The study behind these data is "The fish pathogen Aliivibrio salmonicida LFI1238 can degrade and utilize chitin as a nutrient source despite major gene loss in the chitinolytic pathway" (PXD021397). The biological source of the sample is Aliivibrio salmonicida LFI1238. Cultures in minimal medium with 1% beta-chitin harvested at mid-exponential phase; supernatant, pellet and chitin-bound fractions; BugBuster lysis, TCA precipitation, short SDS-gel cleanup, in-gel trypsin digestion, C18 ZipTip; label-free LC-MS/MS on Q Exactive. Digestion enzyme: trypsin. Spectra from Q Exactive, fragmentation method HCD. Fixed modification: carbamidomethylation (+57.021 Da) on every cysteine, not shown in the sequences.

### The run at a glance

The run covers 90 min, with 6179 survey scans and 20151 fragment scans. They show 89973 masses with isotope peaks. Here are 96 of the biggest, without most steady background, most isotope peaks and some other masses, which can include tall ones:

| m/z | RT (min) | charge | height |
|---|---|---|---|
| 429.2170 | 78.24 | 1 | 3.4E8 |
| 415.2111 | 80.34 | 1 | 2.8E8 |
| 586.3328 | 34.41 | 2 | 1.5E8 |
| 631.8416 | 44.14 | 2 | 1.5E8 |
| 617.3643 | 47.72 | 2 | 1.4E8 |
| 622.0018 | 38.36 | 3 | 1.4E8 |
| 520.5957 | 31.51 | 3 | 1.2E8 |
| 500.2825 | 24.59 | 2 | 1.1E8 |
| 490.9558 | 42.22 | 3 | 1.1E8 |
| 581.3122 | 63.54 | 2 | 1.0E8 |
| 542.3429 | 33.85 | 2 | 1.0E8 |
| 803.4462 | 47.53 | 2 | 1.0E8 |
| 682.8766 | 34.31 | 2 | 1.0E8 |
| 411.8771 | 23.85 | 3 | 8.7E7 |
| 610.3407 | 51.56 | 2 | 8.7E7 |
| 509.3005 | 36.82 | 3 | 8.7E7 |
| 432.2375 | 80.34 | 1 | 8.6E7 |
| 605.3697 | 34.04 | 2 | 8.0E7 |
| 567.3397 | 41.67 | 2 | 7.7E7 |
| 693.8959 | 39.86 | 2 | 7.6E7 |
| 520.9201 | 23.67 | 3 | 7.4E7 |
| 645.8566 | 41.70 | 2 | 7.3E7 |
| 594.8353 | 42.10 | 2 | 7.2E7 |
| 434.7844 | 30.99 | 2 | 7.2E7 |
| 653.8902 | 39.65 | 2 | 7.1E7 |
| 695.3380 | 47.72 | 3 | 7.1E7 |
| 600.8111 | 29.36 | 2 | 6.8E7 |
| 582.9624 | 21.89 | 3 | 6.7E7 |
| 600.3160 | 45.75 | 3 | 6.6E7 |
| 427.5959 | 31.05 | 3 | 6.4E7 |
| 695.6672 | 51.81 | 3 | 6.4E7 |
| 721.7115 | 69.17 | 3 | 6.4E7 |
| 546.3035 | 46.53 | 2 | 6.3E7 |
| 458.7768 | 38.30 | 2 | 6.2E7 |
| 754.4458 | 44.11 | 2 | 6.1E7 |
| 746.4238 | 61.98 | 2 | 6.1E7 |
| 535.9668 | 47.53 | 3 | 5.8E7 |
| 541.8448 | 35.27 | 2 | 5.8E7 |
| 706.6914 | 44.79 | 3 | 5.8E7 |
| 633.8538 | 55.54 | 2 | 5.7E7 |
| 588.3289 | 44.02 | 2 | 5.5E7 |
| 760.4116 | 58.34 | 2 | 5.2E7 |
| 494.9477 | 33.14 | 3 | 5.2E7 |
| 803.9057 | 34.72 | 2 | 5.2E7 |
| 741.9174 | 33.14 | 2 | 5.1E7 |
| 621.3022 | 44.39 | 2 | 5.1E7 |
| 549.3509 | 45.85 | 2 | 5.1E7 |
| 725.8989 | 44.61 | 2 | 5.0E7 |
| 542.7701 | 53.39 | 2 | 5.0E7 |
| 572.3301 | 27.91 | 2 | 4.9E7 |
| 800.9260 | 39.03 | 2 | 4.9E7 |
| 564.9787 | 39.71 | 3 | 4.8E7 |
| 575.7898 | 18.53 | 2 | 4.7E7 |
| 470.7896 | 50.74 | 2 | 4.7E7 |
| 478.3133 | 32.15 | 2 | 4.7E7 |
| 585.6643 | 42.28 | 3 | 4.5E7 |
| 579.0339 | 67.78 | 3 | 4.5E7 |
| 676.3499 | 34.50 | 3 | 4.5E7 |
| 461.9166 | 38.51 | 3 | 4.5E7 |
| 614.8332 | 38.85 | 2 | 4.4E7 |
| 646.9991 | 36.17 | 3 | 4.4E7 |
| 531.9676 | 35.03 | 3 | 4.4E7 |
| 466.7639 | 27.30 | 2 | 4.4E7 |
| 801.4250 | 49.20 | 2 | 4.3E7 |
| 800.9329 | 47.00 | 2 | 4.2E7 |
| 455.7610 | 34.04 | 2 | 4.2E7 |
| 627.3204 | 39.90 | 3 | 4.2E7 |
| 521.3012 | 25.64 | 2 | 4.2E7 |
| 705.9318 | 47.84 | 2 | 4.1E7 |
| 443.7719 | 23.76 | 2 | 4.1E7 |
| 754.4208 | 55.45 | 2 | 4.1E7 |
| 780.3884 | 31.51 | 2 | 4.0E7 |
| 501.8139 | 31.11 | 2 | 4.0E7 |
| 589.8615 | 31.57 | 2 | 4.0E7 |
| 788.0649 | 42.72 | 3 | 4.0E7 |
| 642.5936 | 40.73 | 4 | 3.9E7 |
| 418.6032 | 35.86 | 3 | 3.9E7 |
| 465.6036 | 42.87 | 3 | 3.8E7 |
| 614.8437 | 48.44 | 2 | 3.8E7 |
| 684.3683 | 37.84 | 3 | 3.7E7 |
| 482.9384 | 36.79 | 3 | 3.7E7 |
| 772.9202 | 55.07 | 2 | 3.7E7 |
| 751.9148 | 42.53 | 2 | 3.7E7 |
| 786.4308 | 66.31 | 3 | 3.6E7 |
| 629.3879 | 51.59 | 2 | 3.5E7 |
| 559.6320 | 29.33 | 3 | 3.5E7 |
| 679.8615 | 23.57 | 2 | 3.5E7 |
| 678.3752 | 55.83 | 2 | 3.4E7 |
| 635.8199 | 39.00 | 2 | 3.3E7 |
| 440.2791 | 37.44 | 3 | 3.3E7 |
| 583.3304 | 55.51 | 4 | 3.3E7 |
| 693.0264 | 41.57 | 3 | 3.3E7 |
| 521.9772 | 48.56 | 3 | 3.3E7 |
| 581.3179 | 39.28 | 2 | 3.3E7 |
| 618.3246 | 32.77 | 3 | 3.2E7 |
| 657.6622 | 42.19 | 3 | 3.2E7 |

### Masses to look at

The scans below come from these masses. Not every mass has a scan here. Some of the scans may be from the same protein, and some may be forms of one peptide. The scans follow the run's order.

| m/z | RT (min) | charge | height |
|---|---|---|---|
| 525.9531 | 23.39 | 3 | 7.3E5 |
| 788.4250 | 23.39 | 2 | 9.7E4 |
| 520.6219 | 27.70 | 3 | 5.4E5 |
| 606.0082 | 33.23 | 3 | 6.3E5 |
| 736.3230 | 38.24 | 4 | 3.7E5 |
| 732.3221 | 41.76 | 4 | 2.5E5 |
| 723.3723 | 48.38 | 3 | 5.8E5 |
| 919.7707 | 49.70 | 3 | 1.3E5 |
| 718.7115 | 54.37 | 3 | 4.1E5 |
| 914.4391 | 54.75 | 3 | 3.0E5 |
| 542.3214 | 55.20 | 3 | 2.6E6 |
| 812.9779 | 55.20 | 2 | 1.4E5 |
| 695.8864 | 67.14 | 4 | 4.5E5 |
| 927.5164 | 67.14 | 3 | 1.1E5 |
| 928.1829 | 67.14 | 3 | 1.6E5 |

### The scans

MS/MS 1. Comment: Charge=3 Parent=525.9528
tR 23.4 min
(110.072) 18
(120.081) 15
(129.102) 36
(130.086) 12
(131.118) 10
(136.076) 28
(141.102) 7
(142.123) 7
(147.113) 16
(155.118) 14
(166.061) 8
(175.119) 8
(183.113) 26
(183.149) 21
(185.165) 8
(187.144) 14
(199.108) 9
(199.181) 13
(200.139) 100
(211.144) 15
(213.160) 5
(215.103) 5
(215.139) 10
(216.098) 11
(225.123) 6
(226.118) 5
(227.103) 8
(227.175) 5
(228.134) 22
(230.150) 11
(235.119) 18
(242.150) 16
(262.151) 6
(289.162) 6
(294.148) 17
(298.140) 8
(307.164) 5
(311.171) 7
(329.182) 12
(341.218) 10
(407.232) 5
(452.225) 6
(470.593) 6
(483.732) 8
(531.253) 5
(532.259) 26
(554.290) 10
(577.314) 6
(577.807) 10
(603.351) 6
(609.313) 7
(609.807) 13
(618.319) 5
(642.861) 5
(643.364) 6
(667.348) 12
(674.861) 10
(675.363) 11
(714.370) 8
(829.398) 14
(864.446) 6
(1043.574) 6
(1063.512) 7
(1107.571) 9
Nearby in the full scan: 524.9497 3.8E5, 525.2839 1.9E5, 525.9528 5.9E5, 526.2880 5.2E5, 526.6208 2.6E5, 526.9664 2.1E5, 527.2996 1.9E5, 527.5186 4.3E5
Marked peaks:
y1 +K: 147.113
y2 +M(ox): 294.148
y3 +I: 407.232
y5 2+ +DV: 311.171
y7 +DK: 864.446
y10 +SGV: 1107.571
y10 2+: 554.290
y11 2+ +Q: 618.319
y12 2+ +L: 674.861
b2 +NL: 228.134
b3 +L: 341.218
y1-H2O: 129.102
y1-NH3: 130.086
y2-CH4SO: 230.150
y10-CH4SO: 1043.574
y11-H2O 2+: 609.313
y11-NH3 2+: 609.807
y12-CH4SO 2+: 642.861
a2: 200.139
LQS internal: 329.182
y12-CH4SO 2+ iso1: 643.364
y12 2+ iso1: 675.363
Potential peptides:
1. NLLQSGVDKDVIM(ox)K - 0.99

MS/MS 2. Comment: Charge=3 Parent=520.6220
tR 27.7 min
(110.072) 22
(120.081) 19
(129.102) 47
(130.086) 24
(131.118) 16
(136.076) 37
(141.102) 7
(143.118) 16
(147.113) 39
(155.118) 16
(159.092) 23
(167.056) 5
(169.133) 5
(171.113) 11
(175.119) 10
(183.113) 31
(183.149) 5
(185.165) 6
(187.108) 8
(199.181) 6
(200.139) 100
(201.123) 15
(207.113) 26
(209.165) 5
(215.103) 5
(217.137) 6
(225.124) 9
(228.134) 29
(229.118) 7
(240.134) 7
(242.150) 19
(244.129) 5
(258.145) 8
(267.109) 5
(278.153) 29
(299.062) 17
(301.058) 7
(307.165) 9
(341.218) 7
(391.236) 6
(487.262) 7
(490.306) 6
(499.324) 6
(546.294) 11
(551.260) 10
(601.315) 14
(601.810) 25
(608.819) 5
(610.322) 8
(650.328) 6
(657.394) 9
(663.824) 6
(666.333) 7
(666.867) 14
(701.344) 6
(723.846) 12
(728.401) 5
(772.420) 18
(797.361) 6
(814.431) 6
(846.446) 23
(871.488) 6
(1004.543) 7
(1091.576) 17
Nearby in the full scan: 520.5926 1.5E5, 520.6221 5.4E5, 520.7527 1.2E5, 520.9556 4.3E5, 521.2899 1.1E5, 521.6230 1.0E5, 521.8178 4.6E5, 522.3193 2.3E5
Compared with scan 1, the neutral mass is about 15.99 Da lighter. The peaks in common include that scan's b2, b3 and y1. Shifted by that mass, divided by the ion's charge: scan 1's y2 to 278.153, y3 to 391.236, y10 to 1091.576, y10 2+ to 546.294, y11 2+ to 610.322.
Marked peaks:
y1 +K: 147.113
y2 +M: 278.153
y3 +I: 391.236
y4 +V: 490.306
y9: 1004.543
y10 +S: 1091.576
y10 2+: 546.294
y11 2+ +Q: 610.322
y12 2+ +L: 666.867
b2 +NL: 228.134
b3 +L: 341.218
y1-H2O: 129.102
y1-NH3: 130.086
y11-H2O 2+: 601.315
y11-NH3 2+: 601.810
a2: 200.139
SGV internal: 244.129
Potential peptides:
1. NLLQSGVDKDVIMK - 0.99

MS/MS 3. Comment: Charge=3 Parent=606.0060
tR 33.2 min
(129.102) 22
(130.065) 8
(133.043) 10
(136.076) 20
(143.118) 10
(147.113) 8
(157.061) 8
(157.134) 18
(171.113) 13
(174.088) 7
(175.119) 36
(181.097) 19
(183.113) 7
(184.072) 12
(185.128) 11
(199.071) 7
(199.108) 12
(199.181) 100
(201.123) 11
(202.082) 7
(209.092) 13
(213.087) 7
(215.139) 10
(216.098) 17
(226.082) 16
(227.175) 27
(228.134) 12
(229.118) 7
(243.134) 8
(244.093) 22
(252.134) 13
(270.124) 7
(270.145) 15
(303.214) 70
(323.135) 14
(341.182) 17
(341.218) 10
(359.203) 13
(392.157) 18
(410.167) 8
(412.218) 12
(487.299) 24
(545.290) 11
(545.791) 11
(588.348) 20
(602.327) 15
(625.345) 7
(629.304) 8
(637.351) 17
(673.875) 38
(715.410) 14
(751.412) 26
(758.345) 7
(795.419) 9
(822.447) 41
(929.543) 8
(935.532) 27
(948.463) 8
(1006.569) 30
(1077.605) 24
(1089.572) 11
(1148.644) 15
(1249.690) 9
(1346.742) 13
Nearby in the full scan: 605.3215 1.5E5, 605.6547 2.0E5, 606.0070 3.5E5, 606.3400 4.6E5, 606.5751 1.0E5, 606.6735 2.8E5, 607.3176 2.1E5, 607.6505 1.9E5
Marked peaks: none made
Potential peptides: none found
Several fragments fit a peptide of similar m/z: EPNSIAICTLLDKPSR/3 at m/z 605.32, with y1 175.119, y3 359.203, y4 487.299, y5 602.327, y6 715.410, y8 929.543, y9 1089.572

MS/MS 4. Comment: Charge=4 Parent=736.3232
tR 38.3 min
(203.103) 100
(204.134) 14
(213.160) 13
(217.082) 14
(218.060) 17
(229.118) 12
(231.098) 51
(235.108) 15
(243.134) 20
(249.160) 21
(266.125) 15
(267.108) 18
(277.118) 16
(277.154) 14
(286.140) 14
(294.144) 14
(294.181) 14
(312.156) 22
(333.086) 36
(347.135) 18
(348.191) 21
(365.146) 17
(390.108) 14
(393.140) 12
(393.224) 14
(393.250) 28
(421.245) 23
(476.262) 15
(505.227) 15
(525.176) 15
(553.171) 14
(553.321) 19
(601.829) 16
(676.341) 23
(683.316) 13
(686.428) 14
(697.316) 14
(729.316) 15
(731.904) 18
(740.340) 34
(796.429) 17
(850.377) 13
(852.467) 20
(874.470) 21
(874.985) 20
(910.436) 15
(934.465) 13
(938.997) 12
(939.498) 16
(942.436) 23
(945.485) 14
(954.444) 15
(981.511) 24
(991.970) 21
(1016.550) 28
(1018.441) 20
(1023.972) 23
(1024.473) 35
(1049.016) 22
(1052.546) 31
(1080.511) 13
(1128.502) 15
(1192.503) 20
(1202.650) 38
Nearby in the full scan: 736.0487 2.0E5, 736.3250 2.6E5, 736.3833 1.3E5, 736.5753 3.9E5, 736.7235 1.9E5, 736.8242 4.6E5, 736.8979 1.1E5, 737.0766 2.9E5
Marked peaks:
y3 +AFR: 393.224
y8: 1018.441
y10 +SS: 1192.503
y12 2+ +HQ: 729.316
y14 2+ +IE: 850.377
y16 2+ +AL: 942.436
y17 2+ +Y: 1023.972
y18 2+ +I: 1080.511
b2 +TE: 231.098
y4-CH4SO: 476.262
y8-CH4SO: 954.444
y10-CH4SO: 1128.502
y12-CH4SO 2+: 697.316
y16-CH4SO 2+: 910.436
y17-CH4SO 2+: 991.970
a2: 203.103
CGD internal: 333.086
IYA internal: 348.191
CGDG internal: 390.108
GDGY internal: 393.140
y17 2+ iso1: 1024.473
Potential peptides:
1. TECGDGYIYALIEHQSSPDEHM(ox)AFR - 0.90

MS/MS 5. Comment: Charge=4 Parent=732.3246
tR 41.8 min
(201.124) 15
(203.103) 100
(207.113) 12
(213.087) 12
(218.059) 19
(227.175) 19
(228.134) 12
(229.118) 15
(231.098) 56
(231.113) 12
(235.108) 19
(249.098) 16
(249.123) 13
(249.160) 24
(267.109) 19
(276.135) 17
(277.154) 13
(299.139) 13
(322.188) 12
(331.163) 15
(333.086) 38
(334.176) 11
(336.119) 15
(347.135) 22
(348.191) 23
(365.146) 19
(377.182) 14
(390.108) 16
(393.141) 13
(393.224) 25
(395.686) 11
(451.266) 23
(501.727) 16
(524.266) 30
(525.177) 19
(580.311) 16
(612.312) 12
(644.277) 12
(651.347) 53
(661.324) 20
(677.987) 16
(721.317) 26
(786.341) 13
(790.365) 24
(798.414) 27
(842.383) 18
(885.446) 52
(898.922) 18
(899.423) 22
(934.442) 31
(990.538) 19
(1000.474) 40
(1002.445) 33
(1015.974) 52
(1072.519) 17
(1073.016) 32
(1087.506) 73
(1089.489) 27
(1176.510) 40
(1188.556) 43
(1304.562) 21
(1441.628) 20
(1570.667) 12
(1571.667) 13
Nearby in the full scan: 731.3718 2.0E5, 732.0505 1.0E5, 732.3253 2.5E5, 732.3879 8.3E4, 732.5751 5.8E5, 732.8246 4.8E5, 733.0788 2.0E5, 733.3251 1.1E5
Relative to scan 4, this peptide measures about 15.99 Da lighter. The peaks in common include scan 4's b2 and y3. Moved by the same mass, divided by the ion's charge: that scan's y8 to 1002.445, y10 to 1176.510, y12 2+ to 721.317, y14 2+ to 842.383, y16 2+ to 934.442.
Marked peaks:
y2 +FR: 322.188
y3 +A: 393.224
y4 +M: 524.266
y5 +H: 661.324
y5 2+: 331.163
y6 +E: 790.365
y6 2+: 395.686
y8 +PD: 1002.445
y8 2+: 501.727
y10 +SS: 1176.510
y11 +Q: 1304.562
y12 +H: 1441.628
y12 2+: 721.317
y13 +E: 1570.667
y14 2+ +I: 842.383
y15 2+ +L: 898.922
y16 2+ +A: 934.442
y17 2+ +Y: 1015.974
y18 2+ +I: 1072.519
b2 +TE: 231.098
y11-NH3 2+: 644.277
b2-H2O: 213.087
a2: 203.103
YA-CO internal: 207.113
CG internal: 218.059
LI internal: 227.175
YA internal: 235.108
EH-H2O internal: 249.098
YI-CO internal: 249.160
EH internal: 267.109
YI internal: 277.154
CGD internal: 333.086
GYI internal: 334.176
DGY internal: 336.119
IYA internal: 348.191
CGDG internal: 390.108
GDGY internal: 393.141
y15 2+ iso1: 899.423
y18 2+ iso1: 1073.016
y13 iso1: 1571.667
Potential peptides:
1. TECGDGYIYALIEHQSSPDEHMAFR - 0.99

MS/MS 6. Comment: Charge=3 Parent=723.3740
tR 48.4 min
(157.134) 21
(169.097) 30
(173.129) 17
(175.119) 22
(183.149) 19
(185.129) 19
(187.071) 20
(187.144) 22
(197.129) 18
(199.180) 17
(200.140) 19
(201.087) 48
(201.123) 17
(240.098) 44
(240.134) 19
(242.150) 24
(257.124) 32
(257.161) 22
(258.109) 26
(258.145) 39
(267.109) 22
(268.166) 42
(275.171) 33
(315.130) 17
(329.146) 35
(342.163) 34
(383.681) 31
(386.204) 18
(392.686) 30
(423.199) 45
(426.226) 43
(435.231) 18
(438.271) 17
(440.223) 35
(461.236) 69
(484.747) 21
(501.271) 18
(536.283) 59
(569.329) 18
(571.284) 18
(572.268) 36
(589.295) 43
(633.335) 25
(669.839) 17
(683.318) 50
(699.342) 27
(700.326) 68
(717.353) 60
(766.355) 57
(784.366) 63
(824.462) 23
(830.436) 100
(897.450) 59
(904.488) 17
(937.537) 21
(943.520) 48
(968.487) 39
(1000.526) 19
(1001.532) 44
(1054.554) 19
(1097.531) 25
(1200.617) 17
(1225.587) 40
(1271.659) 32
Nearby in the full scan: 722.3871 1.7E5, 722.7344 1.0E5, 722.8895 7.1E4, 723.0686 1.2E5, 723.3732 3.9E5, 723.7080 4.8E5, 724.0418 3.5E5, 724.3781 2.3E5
Marked peaks:
y2 +QK: 275.171
y4 +GE: 461.236
y5 +Q: 589.295
y6 +Q: 717.353
y7 +I: 830.436
y8 +L: 943.520
y10 +EQ: 1200.617
y11 +A: 1271.659
b2 +HE: 267.109
b4 +GV: 423.199
b5 +L: 536.283
b6 +M(ox): 683.318
b6 2+: 342.163
b7 +T: 784.366
b7 2+: 392.686
b8 +I: 897.450
b9 +A: 968.487
b9 2+: 484.747
b10 +E: 1097.531
b11 +Q: 1225.587
b12 2+ +L: 669.839
y2-H2O: 257.161
y2-NH3: 258.145
y3-H2O: 386.204
y5-H2O: 571.284
y5-NH3: 572.268
y6-H2O: 699.342
y6-NH3: 700.326
y9-NH3: 1054.554
b7-H2O: 766.355
b7-H2O 2+: 383.681
b8-H2O 2+: 440.223
b9-CH4SO: 904.488
IA-CO internal: 157.134
IA internal: 185.129
EG internal: 187.071
AE internal: 201.087
EQ-H2O internal: 240.098
QL internal: 242.150
QQ internal: 257.124
EQ internal: 258.109
QGE internal: 315.130
AEQ internal: 329.146
Potential peptides:
1. HEGVLM(ox)TIAEQLIQQGEQK - 0.99

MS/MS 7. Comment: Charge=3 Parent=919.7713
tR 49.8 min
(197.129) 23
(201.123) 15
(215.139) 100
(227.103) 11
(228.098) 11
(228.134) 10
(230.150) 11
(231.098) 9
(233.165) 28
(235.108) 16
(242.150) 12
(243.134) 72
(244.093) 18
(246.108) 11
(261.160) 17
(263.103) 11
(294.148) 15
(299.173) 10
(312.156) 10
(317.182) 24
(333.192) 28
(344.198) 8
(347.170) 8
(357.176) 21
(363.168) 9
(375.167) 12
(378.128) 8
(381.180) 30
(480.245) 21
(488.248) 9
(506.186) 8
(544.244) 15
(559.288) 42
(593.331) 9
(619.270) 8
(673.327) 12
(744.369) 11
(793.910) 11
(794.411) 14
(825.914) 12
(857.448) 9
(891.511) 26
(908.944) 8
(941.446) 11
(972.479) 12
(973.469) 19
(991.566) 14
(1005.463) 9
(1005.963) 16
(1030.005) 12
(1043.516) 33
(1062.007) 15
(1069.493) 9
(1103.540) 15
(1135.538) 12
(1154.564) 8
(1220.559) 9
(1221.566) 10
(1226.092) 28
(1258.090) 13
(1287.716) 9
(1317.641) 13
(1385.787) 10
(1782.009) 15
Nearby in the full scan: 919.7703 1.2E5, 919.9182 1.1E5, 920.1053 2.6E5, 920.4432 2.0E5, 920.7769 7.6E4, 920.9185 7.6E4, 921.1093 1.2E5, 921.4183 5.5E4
Marked peaks:
y2 +M(ox)K: 294.148
y3 +S: 381.180
y4 +Y: 544.244
y13 2+: 825.914
y16 2+ +EDD: 1005.463
y17 2+ +L: 1062.007
y18 2+ +F: 1135.538
y21 2+ +SGT: 1258.090
b2 +LE: 243.134
b11: 1220.559
y2-CH4SO: 230.150
y3-CH4SO: 317.182
y3-H2O: 363.168
y4-CH4SO: 480.245
y5-CH4SO: 593.331
y11-CH4SO: 1317.641
y13-CH4SO 2+: 793.910
y16-CH4SO 2+: 973.469
y17-CH4SO 2+: 1030.005
y18-CH4SO 2+: 1103.540
y21-CH4SO 2+: 1226.092
b3-H2O: 312.156
a2: 215.139
SGT-H2O internal: 228.098
SGT internal: 246.108
y13-CH4SO 2+ iso1: 794.411
y16 2+ iso1: 1005.963
b11 iso1: 1221.566
Potential peptides:
1. LESGTFLEDDLRPYYSDVLYSM(ox)K - 0.90

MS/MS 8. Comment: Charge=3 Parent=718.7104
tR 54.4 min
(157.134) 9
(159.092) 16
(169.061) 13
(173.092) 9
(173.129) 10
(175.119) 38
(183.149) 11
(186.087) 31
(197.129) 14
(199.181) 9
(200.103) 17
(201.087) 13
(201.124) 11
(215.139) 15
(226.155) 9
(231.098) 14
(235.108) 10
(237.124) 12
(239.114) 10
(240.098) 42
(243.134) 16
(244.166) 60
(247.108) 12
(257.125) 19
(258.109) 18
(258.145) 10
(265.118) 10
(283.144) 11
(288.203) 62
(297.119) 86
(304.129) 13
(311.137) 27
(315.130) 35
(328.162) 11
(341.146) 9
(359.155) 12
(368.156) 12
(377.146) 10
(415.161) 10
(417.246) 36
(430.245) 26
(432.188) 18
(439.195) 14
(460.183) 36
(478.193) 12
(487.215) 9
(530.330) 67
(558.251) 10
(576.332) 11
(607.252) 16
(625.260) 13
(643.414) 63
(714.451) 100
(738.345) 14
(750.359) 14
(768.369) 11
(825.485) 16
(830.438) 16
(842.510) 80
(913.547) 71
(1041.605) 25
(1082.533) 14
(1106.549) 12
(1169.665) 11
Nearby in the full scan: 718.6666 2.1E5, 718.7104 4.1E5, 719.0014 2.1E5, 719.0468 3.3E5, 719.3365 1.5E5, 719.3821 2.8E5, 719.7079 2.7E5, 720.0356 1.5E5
Marked peaks:
y7: 830.438
b7: 768.369
y2-NH3: 258.145
b7-H2O: 750.359
a2: 239.114
Potential peptides:
1. HEGVLMTIAEQLIQQGEQK via the M+2 peak - 0.45

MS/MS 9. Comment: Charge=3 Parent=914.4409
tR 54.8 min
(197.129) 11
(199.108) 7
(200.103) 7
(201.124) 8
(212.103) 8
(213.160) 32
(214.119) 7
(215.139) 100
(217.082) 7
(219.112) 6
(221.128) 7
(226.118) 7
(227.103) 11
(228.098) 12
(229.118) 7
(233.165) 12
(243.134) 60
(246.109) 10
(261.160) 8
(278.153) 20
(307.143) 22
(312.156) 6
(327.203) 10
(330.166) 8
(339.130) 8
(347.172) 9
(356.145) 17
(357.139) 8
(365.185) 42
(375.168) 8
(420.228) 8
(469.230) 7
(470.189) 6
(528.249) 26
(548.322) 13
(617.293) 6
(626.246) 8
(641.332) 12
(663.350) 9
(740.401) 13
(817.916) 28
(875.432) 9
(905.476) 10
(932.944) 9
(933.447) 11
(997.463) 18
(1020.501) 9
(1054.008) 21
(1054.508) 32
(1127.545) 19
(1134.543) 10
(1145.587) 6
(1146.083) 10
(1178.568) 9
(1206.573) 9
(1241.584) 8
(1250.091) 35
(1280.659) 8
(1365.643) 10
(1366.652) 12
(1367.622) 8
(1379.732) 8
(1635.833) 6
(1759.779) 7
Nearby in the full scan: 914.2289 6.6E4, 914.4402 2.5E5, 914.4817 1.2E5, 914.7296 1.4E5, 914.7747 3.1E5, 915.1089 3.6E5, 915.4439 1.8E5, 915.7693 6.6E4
Against scan 7, the neutral mass is about 15.99 Da lighter. The peaks in common include that scan's b2. Moved by the same mass, divided by the ion's charge: scan 7's y2 to 278.153, y3 to 365.185, y4 to 528.249, y13 2+ to 817.916, y16 2+ to 997.463.
Marked peaks:
y2 +MK: 278.153
y3 +S: 365.185
y4 +Y: 528.249
y5 +L: 641.332
y6 +V: 740.401
y11: 1365.643
y13 2+ +LR: 817.916
y14 2+ +D: 875.432
y15 2+ +D: 932.944
y16 2+ +E: 997.463
y17 2+ +L: 1054.008
y18 2+ +F: 1127.545
y20 2+ +GT: 1206.573
y21 2+ +S: 1250.091
b2 +LE: 243.134
b3 +S: 330.166
y3-H2O: 347.172
y21-NH3 2+: 1241.584
b3-H2O: 312.156
b6-H2O: 617.293
a2: 215.139
DL-CO internal: 201.124
ES internal: 217.082
SGT-H2O internal: 228.098
DL internal: 229.118
FL-CO internal: 233.165
SGT internal: 246.109
FL internal: 261.160
PYYSD internal: 626.246
y15 2+ iso1: 933.447
y17 2+ iso1: 1054.508
y11 iso1: 1366.652
Potential peptides:
1. LESGTFLEDDLRPYYSDVLYSMK - 0.99
Another precursor seems to contribute: LVNPEELKEQAIFNVENHGIVFIDEIDKICK/4 at m/z 914.23, with b2 213.160, y2 307.143, b3 327.203, y3 420.228, y4 548.322, y5 663.350, y7 905.476, y8 1020.501, y10 1280.659, y11 1379.732

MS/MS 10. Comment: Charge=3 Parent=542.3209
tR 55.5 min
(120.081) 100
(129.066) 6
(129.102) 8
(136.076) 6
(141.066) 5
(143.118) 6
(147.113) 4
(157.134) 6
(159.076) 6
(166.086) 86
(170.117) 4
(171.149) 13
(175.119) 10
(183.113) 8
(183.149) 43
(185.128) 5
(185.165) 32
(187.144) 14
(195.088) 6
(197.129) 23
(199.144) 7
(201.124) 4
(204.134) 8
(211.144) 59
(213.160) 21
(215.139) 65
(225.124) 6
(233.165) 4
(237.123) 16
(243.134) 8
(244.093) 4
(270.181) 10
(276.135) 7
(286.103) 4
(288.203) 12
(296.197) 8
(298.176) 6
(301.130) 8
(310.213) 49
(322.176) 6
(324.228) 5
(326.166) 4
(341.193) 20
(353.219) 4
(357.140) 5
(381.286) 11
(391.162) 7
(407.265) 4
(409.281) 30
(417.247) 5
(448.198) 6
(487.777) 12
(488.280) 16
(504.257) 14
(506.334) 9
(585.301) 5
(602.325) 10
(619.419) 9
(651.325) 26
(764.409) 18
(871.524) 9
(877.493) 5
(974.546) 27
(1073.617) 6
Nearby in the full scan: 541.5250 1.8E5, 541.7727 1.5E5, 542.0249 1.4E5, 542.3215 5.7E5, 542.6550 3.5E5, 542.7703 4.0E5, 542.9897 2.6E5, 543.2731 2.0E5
Marked peaks:
y1 +K: 147.113
y2 +G: 204.134
y3 +H: 341.193
y4 +Y: 504.257
y5 +F: 651.325
y5 2+: 326.166
y6 +L: 764.409
y7 +L: 877.493
y8 +P: 974.546
y8 2+: 487.777
y9 +V: 1073.617
b2 +EL: 243.134
y1-H2O: 129.102
b2-H2O: 225.124
b3-H2O: 322.176
a2: 215.139
VVP internal: 296.197
PLV internal: 310.213
LPL internal: 324.228
PLVV internal: 409.281
FYH internal: 448.198
PLVVP internal: 506.334
PLVVPL internal: 619.419
imm F: 120.081
imm Y: 136.076
Potential peptides:
1. ELPLVVPLLFYHGK - 0.99

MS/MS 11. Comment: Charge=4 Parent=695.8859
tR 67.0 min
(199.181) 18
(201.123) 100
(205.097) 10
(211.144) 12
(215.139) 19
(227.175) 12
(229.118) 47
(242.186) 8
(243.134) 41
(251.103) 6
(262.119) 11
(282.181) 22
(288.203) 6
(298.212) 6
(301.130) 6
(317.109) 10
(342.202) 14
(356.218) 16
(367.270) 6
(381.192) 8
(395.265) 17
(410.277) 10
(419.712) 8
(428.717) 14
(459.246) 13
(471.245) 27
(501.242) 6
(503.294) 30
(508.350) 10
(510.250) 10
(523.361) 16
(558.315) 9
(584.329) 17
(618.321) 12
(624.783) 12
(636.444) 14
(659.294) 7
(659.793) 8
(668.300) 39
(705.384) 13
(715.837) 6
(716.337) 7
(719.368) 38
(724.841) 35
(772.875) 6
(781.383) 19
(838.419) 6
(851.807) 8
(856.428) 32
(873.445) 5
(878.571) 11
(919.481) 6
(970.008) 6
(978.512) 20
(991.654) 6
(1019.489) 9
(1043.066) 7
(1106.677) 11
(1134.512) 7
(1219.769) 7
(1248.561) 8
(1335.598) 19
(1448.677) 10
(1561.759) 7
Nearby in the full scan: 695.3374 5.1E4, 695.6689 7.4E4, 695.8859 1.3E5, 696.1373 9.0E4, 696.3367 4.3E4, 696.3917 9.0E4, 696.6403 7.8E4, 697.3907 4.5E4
Marked peaks:
y2 +IR: 288.203
y4 +SQ: 503.294
y5 +D: 618.321
y6 +T: 719.368
y7 +H: 856.428
y7 2+: 428.717
y8 +Y: 1019.489
y8 2+: 510.250
y9 +D: 1134.512
y10 +N: 1248.561
y10 2+: 624.783
y11 +S: 1335.598
y11 2+: 668.300
y12 +L: 1448.677
y12 2+: 724.841
y13 +L: 1561.759
y13 2+: 781.383
y15 2+ +AI: 873.445
y17 2+ +PL: 978.512
b2 +DI: 229.118
b3 +I: 342.202
b4 +E: 471.245
b5 +I: 584.329
b10: 1106.677
b11 +I: 1219.769
y7-H2O: 838.419
y7-H2O 2+: 419.712
y8-H2O 2+: 501.242
y11-H2O 2+: 659.294
y11-NH3 2+: 659.793
y12-H2O 2+: 715.837
y13-NH3 2+: 772.875
y17-NH3 2+: 970.008
a2: 201.123
II-CO internal: 199.181
PL internal: 211.144
IE-CO internal: 215.139
II internal: 227.175
IK internal: 242.186
IE internal: 243.134
PLA internal: 282.181
LAI internal: 298.212
YH internal: 301.130
SND internal: 317.109
IIE internal: 356.218
PLAI internal: 395.265
KPLA internal: 410.277
PLAIL internal: 508.350
y12-H2O 2+ iso1: 716.337
Potential peptides:
1. DIIEIIKPLAILLSNDYHTDSQIR - 0.99

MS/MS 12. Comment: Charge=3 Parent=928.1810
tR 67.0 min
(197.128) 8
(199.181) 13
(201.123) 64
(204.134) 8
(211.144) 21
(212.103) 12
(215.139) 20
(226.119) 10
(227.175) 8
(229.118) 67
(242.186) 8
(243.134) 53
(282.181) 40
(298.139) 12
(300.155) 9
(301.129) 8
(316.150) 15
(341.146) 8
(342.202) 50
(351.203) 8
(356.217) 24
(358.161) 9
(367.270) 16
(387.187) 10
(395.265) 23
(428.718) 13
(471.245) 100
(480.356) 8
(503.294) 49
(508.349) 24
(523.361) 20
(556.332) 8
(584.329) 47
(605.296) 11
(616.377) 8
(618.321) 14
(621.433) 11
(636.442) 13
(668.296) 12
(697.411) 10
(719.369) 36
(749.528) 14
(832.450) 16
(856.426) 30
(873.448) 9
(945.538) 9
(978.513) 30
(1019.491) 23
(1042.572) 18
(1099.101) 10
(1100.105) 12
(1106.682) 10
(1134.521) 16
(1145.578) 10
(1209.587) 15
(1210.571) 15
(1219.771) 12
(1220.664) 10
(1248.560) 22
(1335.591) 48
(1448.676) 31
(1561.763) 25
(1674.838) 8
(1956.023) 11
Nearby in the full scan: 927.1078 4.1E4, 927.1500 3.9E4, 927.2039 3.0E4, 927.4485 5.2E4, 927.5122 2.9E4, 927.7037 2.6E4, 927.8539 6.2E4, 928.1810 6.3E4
Marked peaks:
y4: 503.294
y5 +D: 618.321
y6 +T: 719.369
y7 +H: 856.426
y7 2+: 428.718
y8 +Y: 1019.491
y9 +D: 1134.521
y10 +N: 1248.560
y11 +S: 1335.591
y11 2+: 668.296
y12 +L: 1448.676
y13 +L: 1561.763
y14 +I: 1674.838
y15 2+ +A: 873.448
y17 +PL: 1956.023
y17 2+: 978.513
y19 2+ +IK: 1099.101
b2 +DI: 229.118
b3 +I: 342.202
b4 +E: 471.245
b5 +I: 584.329
b6 +I: 697.411
b10: 1106.682
b11 +I: 1219.771
a2: 201.123
a5: 556.332
II-CO internal: 199.181
PL internal: 211.144
IE-CO internal: 215.139
II internal: 227.175
IK internal: 242.186
IE internal: 243.134
PLA internal: 282.181
YH internal: 301.129
IIE internal: 356.217
PLAI internal: 395.265
PLAIL internal: 508.349
PLAILL internal: 621.433
Potential peptides:
1. DIIEIIKPLAILLSNDYHTDSQIR via the M+2 peak - 0.99

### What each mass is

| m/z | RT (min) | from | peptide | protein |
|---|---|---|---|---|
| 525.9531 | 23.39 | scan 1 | NLLQSGVDKDVIM(ox)K | Transposase (B6ENZ0) |
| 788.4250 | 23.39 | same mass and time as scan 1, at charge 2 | NLLQSGVDKDVIM(ox)K | Transposase (B6ENZ0) |
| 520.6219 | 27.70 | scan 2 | NLLQSGVDKDVIMK | Transposase (B6ENZ0) |
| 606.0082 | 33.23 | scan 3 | unknown | - |
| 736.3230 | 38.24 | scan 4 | TECGDGYIYALIEHQSSPDEHM(ox)AFR | Transposase (B6ENZ0) |
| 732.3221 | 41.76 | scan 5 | TECGDGYIYALIEHQSSPDEHMAFR | Transposase (B6ENZ0) |
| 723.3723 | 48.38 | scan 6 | HEGVLM(ox)TIAEQLIQQGEQK | Transposase (B6ENZ0) |
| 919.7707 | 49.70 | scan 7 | LESGTFLEDDLRPYYSDVLYSM(ox)K | Transposase (B6ENZ0) |
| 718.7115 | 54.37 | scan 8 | HEGVLMTIAEQLIQQGEQK via the M+2 peak (only a guess) | Transposase (B6ENZ0), if the peptide is right |
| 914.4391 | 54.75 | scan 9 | LESGTFLEDDLRPYYSDVLYSMK | Transposase (B6ENZ0) |
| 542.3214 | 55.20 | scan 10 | ELPLVVPLLFYHGK | Transposase (B6ENZ0) |
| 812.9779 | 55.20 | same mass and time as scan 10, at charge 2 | ELPLVVPLLFYHGK | Transposase (B6ENZ0) |
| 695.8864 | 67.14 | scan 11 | DIIEIIKPLAILLSNDYHTDSQIR | Transposase (B6ENZ0) |
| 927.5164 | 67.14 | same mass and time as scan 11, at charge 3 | DIIEIIKPLAILLSNDYHTDSQIR | Transposase (B6ENZ0) |
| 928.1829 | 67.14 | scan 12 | DIIEIIKPLAILLSNDYHTDSQIR via the M+2 peak | Transposase (B6ENZ0) |

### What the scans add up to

- Scans 1, 2, 4, 5, 6, 7, 9, 10, 11 and 12: 6 peptides of Transposase (VSAL_I0039, B6ENZ0). These scans cover residues 47-94, 113-126, 187-210, 239-257 and 289-302 of its 316 residues. Scan 8 may belong here too.